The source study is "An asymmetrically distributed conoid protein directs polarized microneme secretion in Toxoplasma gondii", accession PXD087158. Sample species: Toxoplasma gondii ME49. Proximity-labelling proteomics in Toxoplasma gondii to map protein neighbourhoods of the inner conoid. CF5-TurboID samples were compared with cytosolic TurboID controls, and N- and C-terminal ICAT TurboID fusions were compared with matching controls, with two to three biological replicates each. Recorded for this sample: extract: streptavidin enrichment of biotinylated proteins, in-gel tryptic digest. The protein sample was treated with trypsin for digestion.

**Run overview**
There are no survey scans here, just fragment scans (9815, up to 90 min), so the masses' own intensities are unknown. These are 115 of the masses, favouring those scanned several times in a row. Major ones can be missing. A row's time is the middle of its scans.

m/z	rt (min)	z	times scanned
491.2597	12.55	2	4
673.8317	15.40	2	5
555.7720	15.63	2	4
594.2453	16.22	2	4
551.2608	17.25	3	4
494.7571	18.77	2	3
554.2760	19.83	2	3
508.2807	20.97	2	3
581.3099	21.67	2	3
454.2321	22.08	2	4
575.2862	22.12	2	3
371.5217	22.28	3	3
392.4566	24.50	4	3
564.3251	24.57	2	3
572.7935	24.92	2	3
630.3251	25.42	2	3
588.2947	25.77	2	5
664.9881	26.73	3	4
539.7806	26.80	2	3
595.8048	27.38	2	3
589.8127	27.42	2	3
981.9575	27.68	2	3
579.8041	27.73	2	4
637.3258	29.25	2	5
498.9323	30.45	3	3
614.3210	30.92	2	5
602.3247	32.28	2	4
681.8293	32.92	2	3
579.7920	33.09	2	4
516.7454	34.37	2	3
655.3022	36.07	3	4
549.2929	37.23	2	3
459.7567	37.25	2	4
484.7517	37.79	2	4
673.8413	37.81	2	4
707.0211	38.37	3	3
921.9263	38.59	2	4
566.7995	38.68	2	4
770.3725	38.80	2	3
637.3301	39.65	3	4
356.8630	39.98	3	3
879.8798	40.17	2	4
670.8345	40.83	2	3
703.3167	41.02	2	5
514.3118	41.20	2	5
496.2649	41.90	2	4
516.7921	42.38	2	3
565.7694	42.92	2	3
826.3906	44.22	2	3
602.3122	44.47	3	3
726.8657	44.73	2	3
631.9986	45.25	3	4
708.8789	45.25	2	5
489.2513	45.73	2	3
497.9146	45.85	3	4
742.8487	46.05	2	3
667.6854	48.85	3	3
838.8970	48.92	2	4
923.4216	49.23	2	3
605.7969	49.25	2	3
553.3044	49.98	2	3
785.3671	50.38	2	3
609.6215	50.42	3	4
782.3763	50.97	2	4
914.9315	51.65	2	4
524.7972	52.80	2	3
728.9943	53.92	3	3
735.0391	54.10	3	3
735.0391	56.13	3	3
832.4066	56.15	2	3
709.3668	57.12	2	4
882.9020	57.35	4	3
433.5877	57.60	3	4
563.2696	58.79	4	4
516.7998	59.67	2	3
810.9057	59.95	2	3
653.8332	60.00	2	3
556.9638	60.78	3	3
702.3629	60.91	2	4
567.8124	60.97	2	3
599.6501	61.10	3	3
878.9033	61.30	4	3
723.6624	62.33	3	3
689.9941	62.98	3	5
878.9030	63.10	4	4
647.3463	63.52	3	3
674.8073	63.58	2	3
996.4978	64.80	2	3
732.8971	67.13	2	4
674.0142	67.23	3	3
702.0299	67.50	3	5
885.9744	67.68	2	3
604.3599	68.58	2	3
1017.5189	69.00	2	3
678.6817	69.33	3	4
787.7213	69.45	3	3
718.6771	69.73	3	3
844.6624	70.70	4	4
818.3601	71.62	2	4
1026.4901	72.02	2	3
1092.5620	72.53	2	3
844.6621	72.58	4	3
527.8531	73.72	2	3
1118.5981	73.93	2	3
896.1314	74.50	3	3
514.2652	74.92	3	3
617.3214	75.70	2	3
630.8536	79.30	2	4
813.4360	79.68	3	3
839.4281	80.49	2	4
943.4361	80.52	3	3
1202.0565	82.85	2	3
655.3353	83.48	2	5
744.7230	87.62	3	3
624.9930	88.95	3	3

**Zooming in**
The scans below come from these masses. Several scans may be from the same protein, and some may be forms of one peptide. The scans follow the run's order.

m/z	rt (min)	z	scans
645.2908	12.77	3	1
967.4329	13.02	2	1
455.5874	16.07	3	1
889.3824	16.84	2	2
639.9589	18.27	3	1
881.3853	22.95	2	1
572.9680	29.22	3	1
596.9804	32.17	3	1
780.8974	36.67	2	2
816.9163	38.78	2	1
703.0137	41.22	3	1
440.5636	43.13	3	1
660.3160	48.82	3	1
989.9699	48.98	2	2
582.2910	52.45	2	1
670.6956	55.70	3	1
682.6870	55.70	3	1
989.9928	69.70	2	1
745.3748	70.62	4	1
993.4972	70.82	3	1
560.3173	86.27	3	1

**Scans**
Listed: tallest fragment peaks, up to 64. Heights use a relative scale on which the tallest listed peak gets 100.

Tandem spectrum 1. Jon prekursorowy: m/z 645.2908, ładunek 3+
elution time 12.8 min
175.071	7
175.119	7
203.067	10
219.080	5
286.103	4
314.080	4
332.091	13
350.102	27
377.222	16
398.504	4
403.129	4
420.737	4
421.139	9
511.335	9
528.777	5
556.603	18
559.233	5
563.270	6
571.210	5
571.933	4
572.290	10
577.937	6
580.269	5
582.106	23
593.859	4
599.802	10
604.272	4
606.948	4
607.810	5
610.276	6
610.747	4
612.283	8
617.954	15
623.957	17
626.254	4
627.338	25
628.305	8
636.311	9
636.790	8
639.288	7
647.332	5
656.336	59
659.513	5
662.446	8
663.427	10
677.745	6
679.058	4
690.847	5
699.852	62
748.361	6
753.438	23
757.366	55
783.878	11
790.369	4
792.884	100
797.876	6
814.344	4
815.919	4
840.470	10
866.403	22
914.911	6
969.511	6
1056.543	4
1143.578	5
Identified fragments: 175.12 (y1); 753.44 (y7); 377.22 (y7²⁺); 840.47 (y8); 420.74 (y8²⁺); 969.51 (y9); 1056.54 (y10); 528.78 (y10²⁺); 1143.58 (y11); 572.29 (y11²⁺); 607.81 (y12²⁺); 656.34 (y13²⁺); 699.85 (y14²⁺); 757.37 (y15²⁺); 792.88 (y16²⁺); 866.40 (y17²⁺); 577.94 (y17³⁺); 606.95 (y18³⁺); 203.07 (b2); 350.10 (b3); 421.14 (b4); 647.33 (y13-H2O²⁺); 690.85 (y14-H2O²⁺); 748.36 (y15-H2O²⁺); 783.88 (y16-H2O²⁺); 286.10 (b3-CH4SO); 332.09 (b3-H2O); 403.13 (b4-H2O); 175.07 (a2); 623.96 (prec-CH4SO³⁺); 639.29 (prec-H2O³⁺); 219.08 (internal-M[+15.9949]A); 559.23 (internal-PASSES)
Proposed sequence: DSM[+15.9949]ADSPASSESPAGPQKR
Match confidence: 99%
Also possible: -
Protein: Ubiquitin specific protease 39 isoform 2, putative (TGME49_294360, A0A125YRG5)

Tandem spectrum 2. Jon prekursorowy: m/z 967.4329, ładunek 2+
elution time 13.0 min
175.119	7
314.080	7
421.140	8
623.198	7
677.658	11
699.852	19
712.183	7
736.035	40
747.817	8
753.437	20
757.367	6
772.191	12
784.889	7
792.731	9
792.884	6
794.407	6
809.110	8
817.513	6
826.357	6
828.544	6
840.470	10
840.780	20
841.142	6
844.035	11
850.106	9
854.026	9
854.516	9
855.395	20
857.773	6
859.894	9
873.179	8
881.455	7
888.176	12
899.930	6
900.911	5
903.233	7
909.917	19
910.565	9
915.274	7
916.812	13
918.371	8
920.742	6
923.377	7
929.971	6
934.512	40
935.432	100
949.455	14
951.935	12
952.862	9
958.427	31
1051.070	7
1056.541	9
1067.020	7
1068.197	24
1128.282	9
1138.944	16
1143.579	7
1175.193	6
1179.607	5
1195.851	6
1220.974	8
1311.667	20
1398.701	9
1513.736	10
The same neutral mass as scan 1, at another charge and at about the same time. The peaks in common include scan 1's y1, y7, y8, y10, y11, y14²⁺, y15²⁺ and y16²⁺.
Identified fragments: 175.12 (y1); 753.44 (y7); 840.47 (y8); 1056.54 (y10); 1143.58 (y11); 1311.67 (y13); 1398.70 (y14); 699.85 (y14²⁺); 1513.74 (y15); 757.37 (y15²⁺); 792.88 (y16²⁺); 909.92 (y18²⁺); 421.14 (b4); 623.20 (b6); 900.91 (y18-H2O²⁺); 935.43 (prec-CH4SO²⁺); 958.43 (prec-H2O²⁺)
Proposed sequence: DSM[+15.9949]ADSPASSESPAGPQKR
Match confidence: 99%
Also possible: -
Protein: Ubiquitin specific protease 39 isoform 2, putative (TGME49_294360, A0A125YRG5)

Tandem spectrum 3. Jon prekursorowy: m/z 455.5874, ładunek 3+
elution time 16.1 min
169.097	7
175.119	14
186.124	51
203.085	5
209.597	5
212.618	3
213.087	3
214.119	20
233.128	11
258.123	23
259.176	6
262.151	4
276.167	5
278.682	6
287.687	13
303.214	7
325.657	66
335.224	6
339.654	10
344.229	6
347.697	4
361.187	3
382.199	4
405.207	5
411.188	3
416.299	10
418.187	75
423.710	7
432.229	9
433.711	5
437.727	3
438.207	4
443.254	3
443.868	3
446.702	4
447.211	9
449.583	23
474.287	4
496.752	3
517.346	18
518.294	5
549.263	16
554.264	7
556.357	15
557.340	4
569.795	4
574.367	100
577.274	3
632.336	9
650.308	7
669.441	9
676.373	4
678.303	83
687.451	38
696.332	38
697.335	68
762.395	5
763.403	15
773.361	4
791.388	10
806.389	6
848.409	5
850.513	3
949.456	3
Identified fragments: 175.12 (y1); 303.21 (y2); 416.30 (y3); 517.35 (y4); 259.18 (y4²⁺); 574.37 (y5); 287.69 (y5²⁺); 687.45 (y6); 344.23 (y6²⁺); 850.51 (y7); 474.29 (y8²⁺); 418.19 (b3); 209.60 (b3²⁺); 258.12 (b4²⁺); 678.30 (b5); 339.65 (b5²⁺); 791.39 (b6); 848.41 (b7); 949.46 (b8); 556.36 (y5-H2O); 557.34 (y5-NH3); 278.68 (y5-H2O²⁺); 669.44 (y6-H2O); 335.22 (y6-H2O²⁺); 650.31 (a5); 449.58 (prec-H2O³⁺)
Proposed sequence: RTC[+57.0215]PYLGTIKR
Match confidence: 99%
Also possible: -
Protein: Ubiquitin specific protease 39 isoform 2, putative (TGME49_294360, A0A125YRG5)

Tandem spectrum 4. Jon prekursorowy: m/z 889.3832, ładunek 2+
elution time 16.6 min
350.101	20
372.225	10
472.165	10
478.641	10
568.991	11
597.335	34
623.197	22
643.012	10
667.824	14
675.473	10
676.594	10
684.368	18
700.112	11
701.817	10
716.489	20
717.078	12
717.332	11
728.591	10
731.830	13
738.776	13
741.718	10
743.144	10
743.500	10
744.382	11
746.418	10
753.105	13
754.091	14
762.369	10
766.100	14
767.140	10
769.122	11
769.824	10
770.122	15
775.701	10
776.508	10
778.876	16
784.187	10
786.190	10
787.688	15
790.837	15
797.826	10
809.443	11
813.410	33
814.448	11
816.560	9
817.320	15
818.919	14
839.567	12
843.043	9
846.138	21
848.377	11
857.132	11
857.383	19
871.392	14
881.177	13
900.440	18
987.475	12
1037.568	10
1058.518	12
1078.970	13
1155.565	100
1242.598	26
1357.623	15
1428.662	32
Compared with scan 1, this peptide measures about 156.10 Da lighter. The peaks in common include scan 1's b3. Moved by the same mass: scan 1's y7 to 597.34 (y6 here), y8 to 684.37 (y7 here), y9 to 813.41 (y8 here), y10 to 900.44 (y9 here), y11 to 987.48 (y10 here).
Identified fragments: 372.23 (y3); 597.34 (y6); 684.37 (y7); 813.41 (y8); 900.44 (y9); 987.48 (y10); 1058.52 (y11); 1155.57 (y12); 1242.60 (y13); 1357.62 (y14); 1428.66 (y15); 350.10 (b3); 623.20 (b6); 472.17 (b5-CH4SO); 857.38 (prec-CH4SO²⁺)
Proposed sequence: DSM[+15.9949]ADSPASSESPAGPQK
Match confidence: 99%
Also possible: -
Protein: Ubiquitin specific protease 39 isoform 2, putative (TGME49_294360, A0A125YRG5)

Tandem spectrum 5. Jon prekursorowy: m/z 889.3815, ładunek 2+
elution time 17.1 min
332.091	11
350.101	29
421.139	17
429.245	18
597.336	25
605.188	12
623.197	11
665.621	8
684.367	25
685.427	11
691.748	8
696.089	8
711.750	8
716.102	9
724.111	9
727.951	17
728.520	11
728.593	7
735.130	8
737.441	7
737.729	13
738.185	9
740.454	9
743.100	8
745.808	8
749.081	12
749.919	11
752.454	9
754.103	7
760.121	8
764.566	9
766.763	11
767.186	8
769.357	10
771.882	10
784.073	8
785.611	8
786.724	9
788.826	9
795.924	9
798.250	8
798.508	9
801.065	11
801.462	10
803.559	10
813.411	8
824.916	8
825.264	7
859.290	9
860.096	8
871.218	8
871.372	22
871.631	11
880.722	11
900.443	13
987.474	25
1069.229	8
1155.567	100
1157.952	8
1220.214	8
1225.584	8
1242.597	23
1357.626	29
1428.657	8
Same precursor as scan 4. The peaks in common include scan 4's y7, y8, y9, y10, y12, y13, y14 and y15.
Identified fragments: 429.25 (y4); 597.34 (y6); 684.37 (y7); 813.41 (y8); 900.44 (y9); 987.47 (y10); 1155.57 (y12); 1242.60 (y13); 1357.63 (y14); 1428.66 (y15); 350.10 (b3); 421.14 (b4); 623.20 (b6); 332.09 (b3-H2O); 605.19 (b6-H2O)
Proposed sequence: DSM[+15.9949]ADSPASSESPAGPQK
Match confidence: 99%
Also possible: -
Protein: Ubiquitin specific protease 39 isoform 2, putative (TGME49_294360, A0A125YRG5)

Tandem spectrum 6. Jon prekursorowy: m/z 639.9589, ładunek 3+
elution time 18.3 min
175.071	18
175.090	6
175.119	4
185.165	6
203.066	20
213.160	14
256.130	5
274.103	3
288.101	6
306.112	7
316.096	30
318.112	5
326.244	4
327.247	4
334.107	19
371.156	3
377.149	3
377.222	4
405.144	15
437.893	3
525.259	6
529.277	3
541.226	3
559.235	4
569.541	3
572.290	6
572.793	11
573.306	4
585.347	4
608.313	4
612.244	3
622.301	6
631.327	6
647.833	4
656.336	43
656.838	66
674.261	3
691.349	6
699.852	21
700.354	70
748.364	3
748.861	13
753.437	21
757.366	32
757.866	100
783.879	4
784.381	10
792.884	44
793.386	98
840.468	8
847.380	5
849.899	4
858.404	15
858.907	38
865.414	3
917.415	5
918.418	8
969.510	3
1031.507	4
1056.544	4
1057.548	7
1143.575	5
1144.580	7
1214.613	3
Compared with scan 1, the neutral mass is about 16.00 Da lighter. Shared peaks include that scan's y9, y10, y11, y11²⁺, y13²⁺, y14²⁺, y15²⁺ and y16²⁺. Moved by the same mass, divided by the ion's charge: that scan's b3 to 334.11, b4 to 405.14, y17²⁺ to 858.40.
Identified fragments: 175.12 (y1); 585.35 (y5); 753.44 (y7); 377.22 (y7²⁺); 840.47 (y8); 969.51 (y9); 1056.54 (y10); 1143.58 (y11); 572.29 (y11²⁺); 1214.61 (y12); 656.34 (y13²⁺); 699.85 (y14²⁺); 757.37 (y15²⁺); 792.88 (y16²⁺); 858.40 (y17²⁺); 203.07 (b2); 334.11 (b3); 405.14 (b4); 748.36 (y15-H2O²⁺); 783.88 (y16-H2O²⁺); 849.90 (y17-NH3²⁺); 316.10 (b3-H2O); 175.07 (a2); 306.11 (a3); 377.15 (a4); 256.13 (internal-SPA); 274.10 (internal-ADS); 318.11 (internal-MAD); 371.16 (internal-ADSP); 559.24 (internal-PASSES); 656.84 (y13²⁺ 13C); 1144.58 (y11 13C)
Proposed sequence: DSMADSPASSESPAGPQKR
Match confidence: 99%
Also possible: -
Protein: Ubiquitin specific protease 39 isoform 2, putative (TGME49_294360, A0A125YRG5)

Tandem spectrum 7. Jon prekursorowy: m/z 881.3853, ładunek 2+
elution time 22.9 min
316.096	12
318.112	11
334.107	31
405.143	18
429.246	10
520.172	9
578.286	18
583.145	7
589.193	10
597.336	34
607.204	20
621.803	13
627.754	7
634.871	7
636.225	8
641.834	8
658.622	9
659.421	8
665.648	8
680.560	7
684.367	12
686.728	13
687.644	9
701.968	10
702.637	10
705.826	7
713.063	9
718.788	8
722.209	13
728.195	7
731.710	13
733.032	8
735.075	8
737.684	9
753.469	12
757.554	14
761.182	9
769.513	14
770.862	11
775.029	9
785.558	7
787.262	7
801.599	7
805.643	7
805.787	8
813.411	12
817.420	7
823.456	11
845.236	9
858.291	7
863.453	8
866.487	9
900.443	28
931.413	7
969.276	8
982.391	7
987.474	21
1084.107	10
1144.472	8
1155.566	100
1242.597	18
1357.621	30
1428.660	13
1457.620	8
Against scan 5, the neutral mass is about 15.99 Da lighter. The peaks in common include scan 5's y7, y8, y9, y10, y12, y13, y14 and y15. Moved by the same mass: scan 5's b3 to 334.11, b4 to 405.14, b6 to 607.20.
Identified fragments: 429.25 (y4); 597.34 (y6); 684.37 (y7); 813.41 (y8); 900.44 (y9); 987.47 (y10); 1155.57 (y12); 578.29 (y12²⁺); 1242.60 (y13); 621.80 (y13²⁺); 1357.62 (y14); 1428.66 (y15); 334.11 (b3); 405.14 (b4); 520.17 (b5); 607.20 (b6); 705.83 (y15-H2O²⁺); 316.10 (b3-H2O); 589.19 (b6-H2O); 318.11 (internal-MAD)
Proposed sequence: DSMADSPASSESPAGPQK
Match confidence: 99%
Also possible: -
Protein: Ubiquitin specific protease 39 isoform 2, putative (TGME49_294360, A0A125YRG5)

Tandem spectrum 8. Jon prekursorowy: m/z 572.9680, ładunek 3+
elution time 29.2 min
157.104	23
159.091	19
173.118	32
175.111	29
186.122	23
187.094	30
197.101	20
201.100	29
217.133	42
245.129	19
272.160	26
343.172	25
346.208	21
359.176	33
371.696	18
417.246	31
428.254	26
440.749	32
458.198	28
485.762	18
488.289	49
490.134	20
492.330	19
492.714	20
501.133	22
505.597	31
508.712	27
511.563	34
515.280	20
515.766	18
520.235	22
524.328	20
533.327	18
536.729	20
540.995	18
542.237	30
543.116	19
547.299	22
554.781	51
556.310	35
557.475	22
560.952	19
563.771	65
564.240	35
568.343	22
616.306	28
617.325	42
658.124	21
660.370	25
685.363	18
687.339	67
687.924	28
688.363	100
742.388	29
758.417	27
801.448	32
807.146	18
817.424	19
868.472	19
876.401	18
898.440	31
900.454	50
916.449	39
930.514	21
Identified fragments: 346.21 (y4); 417.25 (y5); 617.33 (y7); 688.36 (y8); 801.45 (y9); 685.36 (b6); 742.39 (b7); 371.70 (b7²⁺); 916.45 (b9); 272.16 (y3-NH3); 898.44 (b9-H2O)
Proposed sequence: RASLQEGSSLAEAAGAAK
Match confidence: 99%
Also possible: -
Protein: Ubiquitin specific protease 39 isoform 2, putative (TGME49_294360, A0A125YRG5)

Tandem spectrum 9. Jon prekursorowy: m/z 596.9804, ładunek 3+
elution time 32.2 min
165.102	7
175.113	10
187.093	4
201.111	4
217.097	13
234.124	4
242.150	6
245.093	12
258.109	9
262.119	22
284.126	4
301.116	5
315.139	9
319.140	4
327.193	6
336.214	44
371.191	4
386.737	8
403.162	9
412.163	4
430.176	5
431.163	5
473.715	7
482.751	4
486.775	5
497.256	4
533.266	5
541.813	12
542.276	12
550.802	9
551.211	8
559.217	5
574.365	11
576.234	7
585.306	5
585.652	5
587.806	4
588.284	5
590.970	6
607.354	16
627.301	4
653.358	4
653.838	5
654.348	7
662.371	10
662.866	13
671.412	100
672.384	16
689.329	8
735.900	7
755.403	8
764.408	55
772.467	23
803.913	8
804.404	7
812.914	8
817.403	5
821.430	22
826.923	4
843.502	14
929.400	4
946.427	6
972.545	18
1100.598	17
Identified fragments: 574.37 (y5); 671.41 (y6); 336.21 (y6²⁺); 772.47 (y7); 386.74 (y7²⁺); 843.50 (y8); 972.55 (y9); 486.78 (y9²⁺); 1100.60 (y10); 550.80 (y10²⁺); 607.35 (y11²⁺); 735.90 (y13²⁺); 764.41 (y14²⁺); 821.43 (y15²⁺); 262.12 (b2); 319.14 (b3); 576.23 (b5); 689.33 (b6); 946.43 (b8); 662.37 (y12-H2O²⁺); 662.87 (y12-NH3²⁺); 755.40 (y14-H2O²⁺); 812.91 (y15-NH3²⁺); 245.09 (b2-NH3); 430.18 (b4-H2O); 431.16 (b4-NH3); 559.22 (b5-NH3); 929.40 (b8-NH3); 234.12 (a2); 590.97 (prec-H2O³⁺); 242.15 (internal-QI); 258.11 (internal-EQ); 301.12 (internal-NGE); 371.19 (internal-EQI)
Proposed sequence: FNGEQIQEATPGTLKR
Match confidence: 99%
Also possible: -
Protein: Ubiquitin specific protease 39 isoform 2, putative (TGME49_294360, A0A125YRG5)

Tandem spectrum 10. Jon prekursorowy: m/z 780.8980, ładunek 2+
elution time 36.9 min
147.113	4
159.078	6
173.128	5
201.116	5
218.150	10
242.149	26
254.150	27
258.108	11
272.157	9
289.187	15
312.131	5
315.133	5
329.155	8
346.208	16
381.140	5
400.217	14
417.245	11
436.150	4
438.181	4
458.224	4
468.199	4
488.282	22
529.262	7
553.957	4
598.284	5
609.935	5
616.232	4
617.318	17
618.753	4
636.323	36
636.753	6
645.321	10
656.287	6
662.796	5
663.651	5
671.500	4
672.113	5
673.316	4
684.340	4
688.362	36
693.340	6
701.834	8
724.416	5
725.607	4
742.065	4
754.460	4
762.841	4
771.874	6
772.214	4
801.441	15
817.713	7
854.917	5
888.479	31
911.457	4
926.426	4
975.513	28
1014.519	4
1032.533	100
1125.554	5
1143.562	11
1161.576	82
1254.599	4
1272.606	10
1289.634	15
Compared with scan 8, this peptide measures about 156.10 Da lighter. Recurring here: that scan's y4, y5, y8 and y9. Moved by the same mass: that scan's b6 to 529.26 (b5 here).
Identified fragments: 147.11 (y1); 218.15 (y2); 289.19 (y3); 346.21 (y4); 417.25 (y5); 488.28 (y6); 688.36 (y8); 801.44 (y9); 888.48 (y10); 975.51 (y11); 1032.53 (y12); 1161.58 (y13); 1289.63 (y14); 645.32 (y14²⁺); 159.08 (b2); 272.16 (b3); 400.22 (b4); 529.26 (b5); 673.32 (b7); 1272.61 (b14); 1014.52 (y12-H2O); 1143.56 (y13-H2O); 254.15 (b3-H2O); 656.29 (b7-NH3); 1254.60 (b14-H2O); 242.15 (internal-LQ); 258.11 (internal-QE); 458.22 (internal-SLQE)
Proposed sequence: ASLQEGSSLAEAAGAAK
Match confidence: 99%
Also possible: -
Protein: Ubiquitin specific protease 39 isoform 2, putative (TGME49_294360, A0A125YRG5)

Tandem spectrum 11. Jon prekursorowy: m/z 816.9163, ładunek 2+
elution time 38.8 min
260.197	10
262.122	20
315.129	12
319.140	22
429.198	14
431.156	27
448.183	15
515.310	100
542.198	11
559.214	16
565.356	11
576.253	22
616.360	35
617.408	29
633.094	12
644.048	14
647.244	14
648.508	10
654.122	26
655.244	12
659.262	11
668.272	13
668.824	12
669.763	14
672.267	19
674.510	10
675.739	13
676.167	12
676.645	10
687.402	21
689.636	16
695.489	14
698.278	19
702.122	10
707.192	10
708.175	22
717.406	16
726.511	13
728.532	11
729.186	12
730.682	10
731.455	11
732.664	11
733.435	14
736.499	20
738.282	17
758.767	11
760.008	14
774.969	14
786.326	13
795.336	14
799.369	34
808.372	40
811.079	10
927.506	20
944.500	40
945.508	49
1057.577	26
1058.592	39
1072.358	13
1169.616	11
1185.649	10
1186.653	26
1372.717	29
Compared with scan 9, the neutral mass is about 156.10 Da lighter. Shared peaks include scan 9's b2 and b3. Moved by the same mass: that scan's y6 to 515.31 (y5 here), y7 to 616.36 (y6 here), y8 to 687.40 (y7 here), y10 to 944.50 (y9 here).
Identified fragments: 260.20 (y2); 515.31 (y5); 616.36 (y6); 687.40 (y7); 944.50 (y9); 1057.58 (y10); 1185.65 (y11); 262.12 (b2); 319.14 (b3); 448.18 (b4); 431.16 (b4-NH3); 559.21 (b5-NH3); 799.37 (b7-H2O); 315.13 (internal-GEQ)
Proposed sequence: FNGEQIQEATPGTLK
Match confidence: 99%
Also possible: -
Protein: Ubiquitin specific protease 39 isoform 2, putative (TGME49_294360, A0A125YRG5)

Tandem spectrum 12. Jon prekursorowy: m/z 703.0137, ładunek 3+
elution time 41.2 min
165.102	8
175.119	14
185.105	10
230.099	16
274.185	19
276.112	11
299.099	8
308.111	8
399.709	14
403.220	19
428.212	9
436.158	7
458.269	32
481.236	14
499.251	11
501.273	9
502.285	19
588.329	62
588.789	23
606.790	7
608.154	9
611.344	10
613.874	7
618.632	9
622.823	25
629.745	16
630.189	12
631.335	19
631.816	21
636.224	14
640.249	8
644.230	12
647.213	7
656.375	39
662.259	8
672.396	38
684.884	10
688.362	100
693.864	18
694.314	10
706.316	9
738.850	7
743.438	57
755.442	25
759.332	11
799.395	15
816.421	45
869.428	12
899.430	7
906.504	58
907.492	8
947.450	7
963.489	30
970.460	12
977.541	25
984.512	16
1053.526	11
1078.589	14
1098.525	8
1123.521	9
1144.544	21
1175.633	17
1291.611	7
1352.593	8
Identified fragments: 175.12 (y1); 274.19 (y2); 631.34 (y5); 688.36 (y6); 816.42 (y7); 963.49 (y8); 1123.52 (y9); 1352.59 (y11); 656.38 (b6); 755.44 (b7); 984.51 (b9); 1144.54 (b10); 1291.61 (b11); 738.85 (b13²⁺); 799.40 (y7-NH3); 399.71 (y7-H2O²⁺); 428.21 (internal-VVND)
Proposed sequence: KLNSNVVNDC[+57.0215]FQGEVEVR
Match confidence: 99%
Also possible: -
Protein: Ubiquitin specific protease 39 isoform 2, putative (TGME49_294360, A0A125YRG5)

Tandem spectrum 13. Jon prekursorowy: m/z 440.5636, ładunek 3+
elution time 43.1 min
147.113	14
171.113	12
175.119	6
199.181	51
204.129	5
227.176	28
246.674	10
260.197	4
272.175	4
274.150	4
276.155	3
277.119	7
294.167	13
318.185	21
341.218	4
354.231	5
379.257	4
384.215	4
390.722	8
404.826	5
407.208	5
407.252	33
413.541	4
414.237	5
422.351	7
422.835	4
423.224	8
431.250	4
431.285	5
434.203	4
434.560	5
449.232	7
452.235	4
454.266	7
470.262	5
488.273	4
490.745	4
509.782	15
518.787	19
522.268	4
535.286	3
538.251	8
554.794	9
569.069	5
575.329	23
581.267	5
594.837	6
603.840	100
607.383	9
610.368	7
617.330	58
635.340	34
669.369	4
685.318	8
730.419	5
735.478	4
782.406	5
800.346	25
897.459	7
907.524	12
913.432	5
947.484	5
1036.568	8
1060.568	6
Identified fragments: 147.11 (y1); 276.16 (y2); 423.22 (y3); 538.25 (y4); 685.32 (y5); 800.35 (y6); 913.43 (y7); 294.17 (b2); 407.25 (b3); 204.13 (b3²⁺); 318.19 (b5²⁺); 897.46 (b7); 449.23 (b7²⁺); 379.26 (a3); 434.56 (prec-H2O³⁺)
Proposed sequence: RHLLDFDFEK
Match confidence: 99%
Also possible: -
Protein: Ubiquitin specific protease 39 isoform 2, putative (TGME49_294360, A0A125YRG5)

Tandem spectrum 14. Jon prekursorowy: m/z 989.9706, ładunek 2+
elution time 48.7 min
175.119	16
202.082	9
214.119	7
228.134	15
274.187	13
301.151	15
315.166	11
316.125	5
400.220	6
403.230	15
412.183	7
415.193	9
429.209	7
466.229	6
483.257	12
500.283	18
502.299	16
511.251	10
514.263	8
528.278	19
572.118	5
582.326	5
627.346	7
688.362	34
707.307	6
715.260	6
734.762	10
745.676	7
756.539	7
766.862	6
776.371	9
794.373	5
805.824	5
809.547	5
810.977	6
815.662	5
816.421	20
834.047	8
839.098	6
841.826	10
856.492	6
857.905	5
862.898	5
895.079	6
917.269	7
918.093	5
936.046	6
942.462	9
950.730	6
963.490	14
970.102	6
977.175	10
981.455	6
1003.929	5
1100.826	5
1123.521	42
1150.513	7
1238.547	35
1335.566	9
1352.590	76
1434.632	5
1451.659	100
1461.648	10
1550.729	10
Against scan 12, the neutral mass is about 128.09 Da lighter. Recurring here: scan 12's y1, y2, y6, y7, y8, y9 and y11. Moved by the same mass: scan 12's b6 to 528.28 (b5 here), b7 to 627.35 (b6 here).
Identified fragments: 175.12 (y1); 274.19 (y2); 403.23 (y3); 502.30 (y4); 688.36 (y6); 816.42 (y7); 963.49 (y8); 1123.52 (y9); 1238.55 (y10); 1352.59 (y11); 1451.66 (y12); 1550.73 (y13); 228.13 (b2); 315.17 (b3); 429.21 (b4); 528.28 (b5); 627.35 (b6); 1335.57 (y11-NH3); 1434.63 (y12-NH3); 766.86 (y13-H2O²⁺); 412.18 (b4-NH3); 511.25 (b5-NH3); 500.28 (a5); 981.46 (prec-NH3²⁺); 202.08 (internal-NS); 214.12 (internal-NV); 301.15 (internal-SNV); 316.13 (internal-NSN); 400.22 (internal-SNVV); 415.19 (internal-NSNV)
Proposed sequence: LNSNVVNDC[+57.0215]FQGEVEVR
Match confidence: 99%
Also possible: -
Protein: Ubiquitin specific protease 39 isoform 2, putative (TGME49_294360, A0A125YRG5)

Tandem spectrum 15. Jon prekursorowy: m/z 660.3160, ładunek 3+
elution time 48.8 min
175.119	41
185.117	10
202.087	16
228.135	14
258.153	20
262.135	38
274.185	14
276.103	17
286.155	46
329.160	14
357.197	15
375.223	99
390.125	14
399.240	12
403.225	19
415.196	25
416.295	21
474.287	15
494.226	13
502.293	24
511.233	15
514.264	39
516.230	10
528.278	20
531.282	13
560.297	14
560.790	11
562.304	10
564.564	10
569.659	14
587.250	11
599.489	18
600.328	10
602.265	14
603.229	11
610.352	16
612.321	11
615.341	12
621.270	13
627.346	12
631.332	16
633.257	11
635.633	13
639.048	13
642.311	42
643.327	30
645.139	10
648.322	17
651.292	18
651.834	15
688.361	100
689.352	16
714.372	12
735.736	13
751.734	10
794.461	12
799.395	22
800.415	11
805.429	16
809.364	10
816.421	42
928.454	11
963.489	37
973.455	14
Same neutral mass as scan 14, in a different charge state and at about the same time. Recurring here: scan 14's b6, y1, y2, y3, y4, y6, y7 and y8.
Identified fragments: 175.12 (y1); 274.19 (y2); 403.23 (y3); 502.29 (y4); 631.33 (y5); 688.36 (y6); 816.42 (y7); 963.49 (y8); 228.14 (b2); 528.28 (b5); 627.35 (b6); 799.40 (y7-NH3); 415.20 (internal-NSNV)
Proposed sequence: LNSNVVNDC[+57.0215]FQGEVEVR
Match confidence: 99%
Also possible: -
Protein: Ubiquitin specific protease 39 isoform 2, putative (TGME49_294360, A0A125YRG5)

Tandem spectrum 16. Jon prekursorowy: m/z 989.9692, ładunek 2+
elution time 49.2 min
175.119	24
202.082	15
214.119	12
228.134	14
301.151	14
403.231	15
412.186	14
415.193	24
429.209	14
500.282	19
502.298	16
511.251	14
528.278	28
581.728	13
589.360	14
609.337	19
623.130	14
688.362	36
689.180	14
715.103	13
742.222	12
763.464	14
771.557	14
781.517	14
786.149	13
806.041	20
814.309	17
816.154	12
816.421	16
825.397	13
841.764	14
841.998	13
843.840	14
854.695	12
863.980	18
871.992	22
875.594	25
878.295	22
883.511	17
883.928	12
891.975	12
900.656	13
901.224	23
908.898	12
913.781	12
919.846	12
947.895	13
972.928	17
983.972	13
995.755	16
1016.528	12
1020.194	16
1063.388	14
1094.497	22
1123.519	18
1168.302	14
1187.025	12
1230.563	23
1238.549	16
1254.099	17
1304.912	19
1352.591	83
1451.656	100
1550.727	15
The same neutral mass as scan 15, at another charge and at about the same time. Shared peaks include scan 15's b2, b5, y1, y3, y4, y6 and y7.
Identified fragments: 175.12 (y1); 403.23 (y3); 502.30 (y4); 688.36 (y6); 816.42 (y7); 1123.52 (y9); 1238.55 (y10); 1352.59 (y11); 1451.66 (y12); 1550.73 (y13); 228.13 (b2); 429.21 (b4); 528.28 (b5); 412.19 (b4-NH3); 511.25 (b5-NH3); 609.34 (b6-H2O); 500.28 (a5); 301.15 (internal-SNV); 415.19 (internal-NSNV)
Proposed sequence: LNSNVVNDC[+57.0215]FQGEVEVR
Match confidence: 99%
Also possible: -
Protein: Ubiquitin specific protease 39 isoform 2, putative (TGME49_294360, A0A125YRG5)

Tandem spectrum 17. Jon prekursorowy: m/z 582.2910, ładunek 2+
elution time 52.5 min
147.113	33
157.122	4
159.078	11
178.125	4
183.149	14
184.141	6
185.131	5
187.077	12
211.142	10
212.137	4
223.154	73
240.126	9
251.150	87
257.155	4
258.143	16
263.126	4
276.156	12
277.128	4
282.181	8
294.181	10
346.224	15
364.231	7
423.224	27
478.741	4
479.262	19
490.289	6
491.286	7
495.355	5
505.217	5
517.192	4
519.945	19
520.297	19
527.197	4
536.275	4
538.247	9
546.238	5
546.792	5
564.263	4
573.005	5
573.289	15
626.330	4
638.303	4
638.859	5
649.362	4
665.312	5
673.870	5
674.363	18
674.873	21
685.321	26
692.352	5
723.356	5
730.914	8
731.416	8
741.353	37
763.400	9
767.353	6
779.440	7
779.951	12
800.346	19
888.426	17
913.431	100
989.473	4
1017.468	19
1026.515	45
Compared with scan 13, this peptide measures about 156.10 Da lighter. Shared peaks include that scan's y1, y2, y3, y4, y5, y6 and y7. Moved by the same mass: scan 13's b3 to 251.15 (b2 here), b7 to 741.35 (b6 here).
Identified fragments: 147.11 (y1); 276.16 (y2); 423.22 (y3); 538.25 (y4); 685.32 (y5); 800.35 (y6); 913.43 (y7); 1026.52 (y8); 251.15 (b2); 364.23 (b3); 479.26 (b4); 626.33 (b5); 741.35 (b6); 888.43 (b7); 1017.47 (b8); 258.14 (y2-H2O); 346.22 (b3-H2O); 223.15 (a2); 989.47 (a8); 573.29 (prec-H2O²⁺)
Proposed sequence: HLLDFDFEK
Match confidence: 99%
Also possible: -
Protein: Ubiquitin specific protease 39 isoform 2, putative (TGME49_294360, A0A125YRG5)

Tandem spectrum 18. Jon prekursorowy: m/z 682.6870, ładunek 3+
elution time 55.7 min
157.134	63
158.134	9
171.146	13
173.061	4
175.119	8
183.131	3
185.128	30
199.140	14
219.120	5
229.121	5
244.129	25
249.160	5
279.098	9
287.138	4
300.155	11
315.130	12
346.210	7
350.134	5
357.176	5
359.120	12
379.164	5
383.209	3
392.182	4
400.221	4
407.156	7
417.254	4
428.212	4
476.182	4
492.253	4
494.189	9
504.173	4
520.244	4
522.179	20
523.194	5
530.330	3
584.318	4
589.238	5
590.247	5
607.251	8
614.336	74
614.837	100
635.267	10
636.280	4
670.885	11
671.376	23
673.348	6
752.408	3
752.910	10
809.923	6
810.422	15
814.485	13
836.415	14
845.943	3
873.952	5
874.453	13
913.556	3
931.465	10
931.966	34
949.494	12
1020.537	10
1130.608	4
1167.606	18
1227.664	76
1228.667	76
Identified fragments: 175.12 (y1); 814.49 (y7); 913.56 (y8); 1130.61 (y10); 1227.66 (y11); 614.34 (y11²⁺); 670.89 (y12²⁺); 752.41 (y13²⁺); 809.92 (y14²⁺); 873.95 (y16²⁺); 931.47 (y17²⁺); 185.13 (b2); 300.16 (b3); 357.18 (b4); 428.21 (b5); 157.13 (a2); 400.22 (a5); 350.13 (internal-ADY); 359.12 (internal-DGAD); 392.18 (internal-DYI); 407.16 (internal-GADY); 614.84 (y11²⁺ 13C); 1228.67 (y11 13C)
Proposed sequence: ALDGADYIPGC[+57.0215]VGLNNLKR
Match confidence: 99%
Also possible: -
Protein: Ubiquitin specific protease 39 isoform 2, putative (TGME49_294360, A0A125YRG5)
Probably co-isolated: VVFALYNDTVPK, 2+, precursor 683.38. Ions: 346.21 (b3); 530.33 (b5); 673.35 (y6); 836.42 (y7); 949.49 (y8); 1020.54 (y9); 1167.61 (y10)

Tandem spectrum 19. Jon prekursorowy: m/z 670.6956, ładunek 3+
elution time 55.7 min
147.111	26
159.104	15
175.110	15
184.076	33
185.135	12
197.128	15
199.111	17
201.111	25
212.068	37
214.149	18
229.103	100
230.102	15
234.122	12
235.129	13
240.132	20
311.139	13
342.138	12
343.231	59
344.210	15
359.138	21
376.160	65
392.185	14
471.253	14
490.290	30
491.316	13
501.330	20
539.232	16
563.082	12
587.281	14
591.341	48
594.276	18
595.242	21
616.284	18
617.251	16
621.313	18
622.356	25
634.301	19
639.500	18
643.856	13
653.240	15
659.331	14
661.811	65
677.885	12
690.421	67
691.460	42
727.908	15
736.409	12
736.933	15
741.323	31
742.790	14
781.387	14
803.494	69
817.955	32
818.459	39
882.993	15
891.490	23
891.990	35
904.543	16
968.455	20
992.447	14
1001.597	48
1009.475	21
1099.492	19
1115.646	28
Identified fragments: 147.11 (y1); 343.23 (y3); 490.29 (y4); 591.34 (y5); 690.42 (y6); 803.49 (y7); 904.54 (y8); 1001.60 (y9); 1115.65 (y10); 817.96 (y14²⁺); 891.49 (y15²⁺); 376.16 (b3); 539.23 (b4); 1009.48 (b8); 677.89 (y12-H2O²⁺); 727.91 (y13-NH3²⁺); 882.99 (y15-NH3²⁺); 212.07 (b2-NH3); 359.14 (b3-NH3); 992.45 (b8-NH3); 471.25 (internal-VEKN); 818.46 (y14²⁺ 13C); 891.99 (y15²⁺ 13C)
Proposed sequence: NNFYVEKNPTIVTFPVK
Match confidence: 99%
Also possible: -
Protein: Ubiquitin specific protease 39 isoform 2, putative (TGME49_294360, A0A125YRG5)

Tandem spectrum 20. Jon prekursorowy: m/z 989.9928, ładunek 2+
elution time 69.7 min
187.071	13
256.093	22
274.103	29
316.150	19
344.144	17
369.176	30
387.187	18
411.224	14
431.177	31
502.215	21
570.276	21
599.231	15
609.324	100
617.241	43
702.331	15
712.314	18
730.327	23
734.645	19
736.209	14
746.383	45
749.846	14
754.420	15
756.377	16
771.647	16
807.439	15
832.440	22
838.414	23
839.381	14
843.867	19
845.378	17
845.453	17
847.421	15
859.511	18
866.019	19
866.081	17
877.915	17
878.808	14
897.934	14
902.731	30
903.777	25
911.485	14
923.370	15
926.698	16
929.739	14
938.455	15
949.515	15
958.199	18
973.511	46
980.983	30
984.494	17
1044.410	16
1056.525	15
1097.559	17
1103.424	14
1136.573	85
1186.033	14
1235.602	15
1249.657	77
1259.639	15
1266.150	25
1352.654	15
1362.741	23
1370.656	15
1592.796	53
Identified fragments: 411.22 (y3); 609.32 (y5); 746.38 (y6); 973.51 (y8); 1136.57 (y9); 1249.66 (y10); 1362.74 (y11); 1592.80 (y13); 187.07 (b2); 274.10 (b3); 387.19 (b4); 502.22 (b5); 617.24 (b6); 730.33 (b7); 1370.66 (b12); 256.09 (b3-H2O); 369.18 (b4-H2O); 599.23 (b6-H2O); 712.31 (b7-H2O); 1352.65 (b12-H2O); 702.33 (a7); 980.98 (prec-H2O²⁺); 316.15 (internal-SLD); 344.14 (internal-LDD); 431.18 (internal-SLDD)
Proposed sequence: DASLDDIIYNLHPTYTK
Match confidence: 99%
Also possible: -
Protein: Ubiquitin specific protease 39 isoform 2, putative (TGME49_294360, A0A125YRG5)

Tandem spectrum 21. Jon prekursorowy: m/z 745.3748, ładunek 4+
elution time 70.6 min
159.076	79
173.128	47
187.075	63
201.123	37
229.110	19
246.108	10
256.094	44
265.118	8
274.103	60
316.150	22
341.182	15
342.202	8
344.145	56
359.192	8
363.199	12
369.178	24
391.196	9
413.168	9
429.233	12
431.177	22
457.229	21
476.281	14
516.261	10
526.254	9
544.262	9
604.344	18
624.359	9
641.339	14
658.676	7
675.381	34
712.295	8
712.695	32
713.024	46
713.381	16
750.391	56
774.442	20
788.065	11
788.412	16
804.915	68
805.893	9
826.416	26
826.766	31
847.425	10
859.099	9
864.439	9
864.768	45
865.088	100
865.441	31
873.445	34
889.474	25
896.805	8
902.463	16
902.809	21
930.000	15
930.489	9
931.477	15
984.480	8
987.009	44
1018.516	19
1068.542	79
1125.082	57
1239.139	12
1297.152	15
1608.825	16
Identified fragments: 363.20 (y3); 476.28 (y4); 604.34 (y5); 675.38 (y6); 774.44 (y7); 889.47 (y8); 1018.52 (y9); 1608.83 (y14); 804.92 (y14²⁺); 873.45 (y15²⁺); 987.01 (y17²⁺); 1068.54 (y18²⁺); 712.70 (y18³⁺); 1125.08 (y19²⁺); 750.39 (y19³⁺); 1239.14 (y21²⁺); 864.77 (y22³⁺); 902.46 (y23³⁺); 931.48 (y24³⁺); 274.10 (b3); 864.44 (y15-H2O²⁺); 256.09 (b3-H2O); 369.18 (b4-H2O); 159.08 (a2); 246.11 (a3); 173.13 (internal-SL-CO); 201.12 (internal-SL); 265.12 (internal-TY); 316.15 (internal-SLD); 341.18 (internal-TKE-H2O); 342.20 (internal-DII); 344.15 (internal-LDD); 359.19 (internal-TKE); 391.20 (internal-IYN); 431.18 (internal-SLDD); 457.23 (internal-LDDI); 713.02 (y18³⁺ 13C)
Proposed sequence: DASLDDIIYNLHPTYTKEDVAQLSTR
Match confidence: 99%
Also possible: -
Protein: Ubiquitin specific protease 39 isoform 2, putative (TGME49_294360, A0A125YRG5)

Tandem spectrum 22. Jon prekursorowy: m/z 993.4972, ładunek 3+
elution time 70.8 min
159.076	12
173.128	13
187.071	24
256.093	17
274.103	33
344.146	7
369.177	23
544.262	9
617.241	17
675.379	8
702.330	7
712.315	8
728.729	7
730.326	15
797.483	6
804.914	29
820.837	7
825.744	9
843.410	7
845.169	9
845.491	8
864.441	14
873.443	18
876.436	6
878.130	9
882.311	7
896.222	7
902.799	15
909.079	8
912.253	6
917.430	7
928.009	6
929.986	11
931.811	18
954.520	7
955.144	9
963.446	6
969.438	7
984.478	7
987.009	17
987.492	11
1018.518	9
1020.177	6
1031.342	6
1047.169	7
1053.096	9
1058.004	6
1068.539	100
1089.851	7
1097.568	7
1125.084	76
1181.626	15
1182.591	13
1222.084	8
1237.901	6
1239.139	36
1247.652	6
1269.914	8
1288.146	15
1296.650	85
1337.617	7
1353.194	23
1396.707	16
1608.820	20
The same neutral mass as scan 21, in a different charge state and at about the same time. Recurring here: scan 21's y9, y14, y14²⁺, y15²⁺, y17²⁺, y18²⁺, y19²⁺ and y21²⁺.
Identified fragments: 675.38 (y6); 1018.52 (y9); 1247.65 (y11); 1608.82 (y14); 804.91 (y14²⁺); 873.44 (y15²⁺); 929.99 (y16²⁺); 987.01 (y17²⁺); 1068.54 (y18²⁺); 1125.08 (y19²⁺); 1181.63 (y20²⁺); 1239.14 (y21²⁺); 1296.65 (y22²⁺); 1353.19 (y23²⁺); 1396.71 (y24²⁺); 187.07 (b2); 274.10 (b3); 617.24 (b6); 730.33 (b7); 843.41 (b8); 864.44 (y15-H2O²⁺); 1288.15 (y22-NH3²⁺); 256.09 (b3-H2O); 369.18 (b4-H2O); 712.32 (b7-H2O); 159.08 (a2); 702.33 (a7); 987.49 (prec-H2O³⁺); 344.15 (internal-LDD)
Proposed sequence: DASLDDIIYNLHPTYTKEDVAQLSTR
Match confidence: 99%
Also possible: -
Protein: Ubiquitin specific protease 39 isoform 2, putative (TGME49_294360, A0A125YRG5)

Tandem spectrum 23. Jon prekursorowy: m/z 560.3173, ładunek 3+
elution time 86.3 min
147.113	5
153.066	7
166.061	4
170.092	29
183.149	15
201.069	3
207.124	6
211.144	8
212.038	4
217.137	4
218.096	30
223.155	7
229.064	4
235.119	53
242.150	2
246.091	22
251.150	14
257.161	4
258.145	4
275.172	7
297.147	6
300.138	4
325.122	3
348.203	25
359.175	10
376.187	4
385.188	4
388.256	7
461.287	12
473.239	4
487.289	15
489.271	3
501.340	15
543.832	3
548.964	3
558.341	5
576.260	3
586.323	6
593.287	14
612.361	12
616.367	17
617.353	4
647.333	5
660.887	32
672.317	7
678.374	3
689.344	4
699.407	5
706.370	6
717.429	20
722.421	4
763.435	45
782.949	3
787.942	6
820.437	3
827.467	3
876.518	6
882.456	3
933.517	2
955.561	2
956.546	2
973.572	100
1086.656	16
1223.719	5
Identified fragments: 147.11 (y1); 275.17 (y2); 388.26 (y3); 501.34 (y4); 616.37 (y5); 763.44 (y6); 876.52 (y7); 973.57 (y8); 487.29 (y8²⁺); 1086.66 (y9); 543.83 (y9²⁺); 1223.72 (y10); 612.36 (y10²⁺); 660.89 (y11²⁺); 717.43 (y12²⁺); 782.95 (y13²⁺); 246.09 (b2); 359.18 (b3); 593.29 (b5); 297.15 (b5²⁺); 706.37 (b6); 257.16 (y2-H2O); 258.15 (y2-NH3); 955.56 (y8-H2O); 956.55 (y8-NH3); 229.06 (b2-NH3); 576.26 (b5-NH3); 689.34 (b6-NH3); 218.10 (a2); 678.37 (a6); 183.15 (internal-IP-CO); 207.12 (internal-PH-CO); 211.14 (internal-IP); 223.16 (internal-HI-CO); 235.12 (internal-PH); 242.15 (internal-LQ); 251.15 (internal-HI); 348.20 (internal-IPH); 376.19 (internal-IFD); 461.29 (internal-IPHI); 473.24 (internal-PIFD); 489.27 (internal-IFDL); 558.34 (internal-PHIPI); 586.32 (internal-PIFDL); 699.41 (internal-PIFDLL)
Proposed sequence: NMIPHIPIFDLLQK
Match confidence: 99%
Also possible: -
Protein: Ubiquitin specific protease 39 isoform 2, putative (TGME49_294360, A0A125YRG5)

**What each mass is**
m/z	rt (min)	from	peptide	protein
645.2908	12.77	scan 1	DSM[+15.9949]ADSPASSESPAGPQKR	Ubiquitin specific protease 39 isoform 2, putative (A0A125YRG5)
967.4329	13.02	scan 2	DSM[+15.9949]ADSPASSESPAGPQKR	Ubiquitin specific protease 39 isoform 2, putative (A0A125YRG5)
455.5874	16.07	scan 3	RTC[+57.0215]PYLGTIKR	Ubiquitin specific protease 39 isoform 2, putative (A0A125YRG5)
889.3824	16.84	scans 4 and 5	DSM[+15.9949]ADSPASSESPAGPQK	Ubiquitin specific protease 39 isoform 2, putative (A0A125YRG5)
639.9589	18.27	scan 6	DSMADSPASSESPAGPQKR	Ubiquitin specific protease 39 isoform 2, putative (A0A125YRG5)
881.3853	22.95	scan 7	DSMADSPASSESPAGPQK	Ubiquitin specific protease 39 isoform 2, putative (A0A125YRG5)
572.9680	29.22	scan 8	RASLQEGSSLAEAAGAAK	Ubiquitin specific protease 39 isoform 2, putative (A0A125YRG5)
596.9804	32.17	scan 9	FNGEQIQEATPGTLKR	Ubiquitin specific protease 39 isoform 2, putative (A0A125YRG5)
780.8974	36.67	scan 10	ASLQEGSSLAEAAGAAK	Ubiquitin specific protease 39 isoform 2, putative (A0A125YRG5)
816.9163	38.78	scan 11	FNGEQIQEATPGTLK	Ubiquitin specific protease 39 isoform 2, putative (A0A125YRG5)
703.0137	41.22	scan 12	KLNSNVVNDC[+57.0215]FQGEVEVR	Ubiquitin specific protease 39 isoform 2, putative (A0A125YRG5)
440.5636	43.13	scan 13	RHLLDFDFEK	Ubiquitin specific protease 39 isoform 2, putative (A0A125YRG5)
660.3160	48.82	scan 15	LNSNVVNDC[+57.0215]FQGEVEVR	Ubiquitin specific protease 39 isoform 2, putative (A0A125YRG5)
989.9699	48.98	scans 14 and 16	LNSNVVNDC[+57.0215]FQGEVEVR	Ubiquitin specific protease 39 isoform 2, putative (A0A125YRG5)
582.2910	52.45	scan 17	HLLDFDFEK	Ubiquitin specific protease 39 isoform 2, putative (A0A125YRG5)
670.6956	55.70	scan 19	NNFYVEKNPTIVTFPVK	Ubiquitin specific protease 39 isoform 2, putative (A0A125YRG5)
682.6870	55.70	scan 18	ALDGADYIPGC[+57.0215]VGLNNLKR	Ubiquitin specific protease 39 isoform 2, putative (A0A125YRG5)
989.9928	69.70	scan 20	DASLDDIIYNLHPTYTK	Ubiquitin specific protease 39 isoform 2, putative (A0A125YRG5)
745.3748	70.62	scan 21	DASLDDIIYNLHPTYTKEDVAQLSTR	Ubiquitin specific protease 39 isoform 2, putative (A0A125YRG5)
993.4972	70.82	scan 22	DASLDDIIYNLHPTYTKEDVAQLSTR	Ubiquitin specific protease 39 isoform 2, putative (A0A125YRG5)
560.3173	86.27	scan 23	NMIPHIPIFDLLQK	Ubiquitin specific protease 39 isoform 2, putative (A0A125YRG5)

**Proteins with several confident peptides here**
- Scans 1, 2, 3, 4, 5, 6, 7, 8, 9, 10, 11, 12, 13, 14, 15, 16, 17, 18, 19, 20, 21, 22 and 23: 16 peptides of Ubiquitin specific protease 39 isoform 2, putative (TGME49_294360, A0A125YRG5). These scans cover residues 15-50, 73-92, 153-178, 184-202, 302-319, 359-388 and 408-424 of its 571 residues.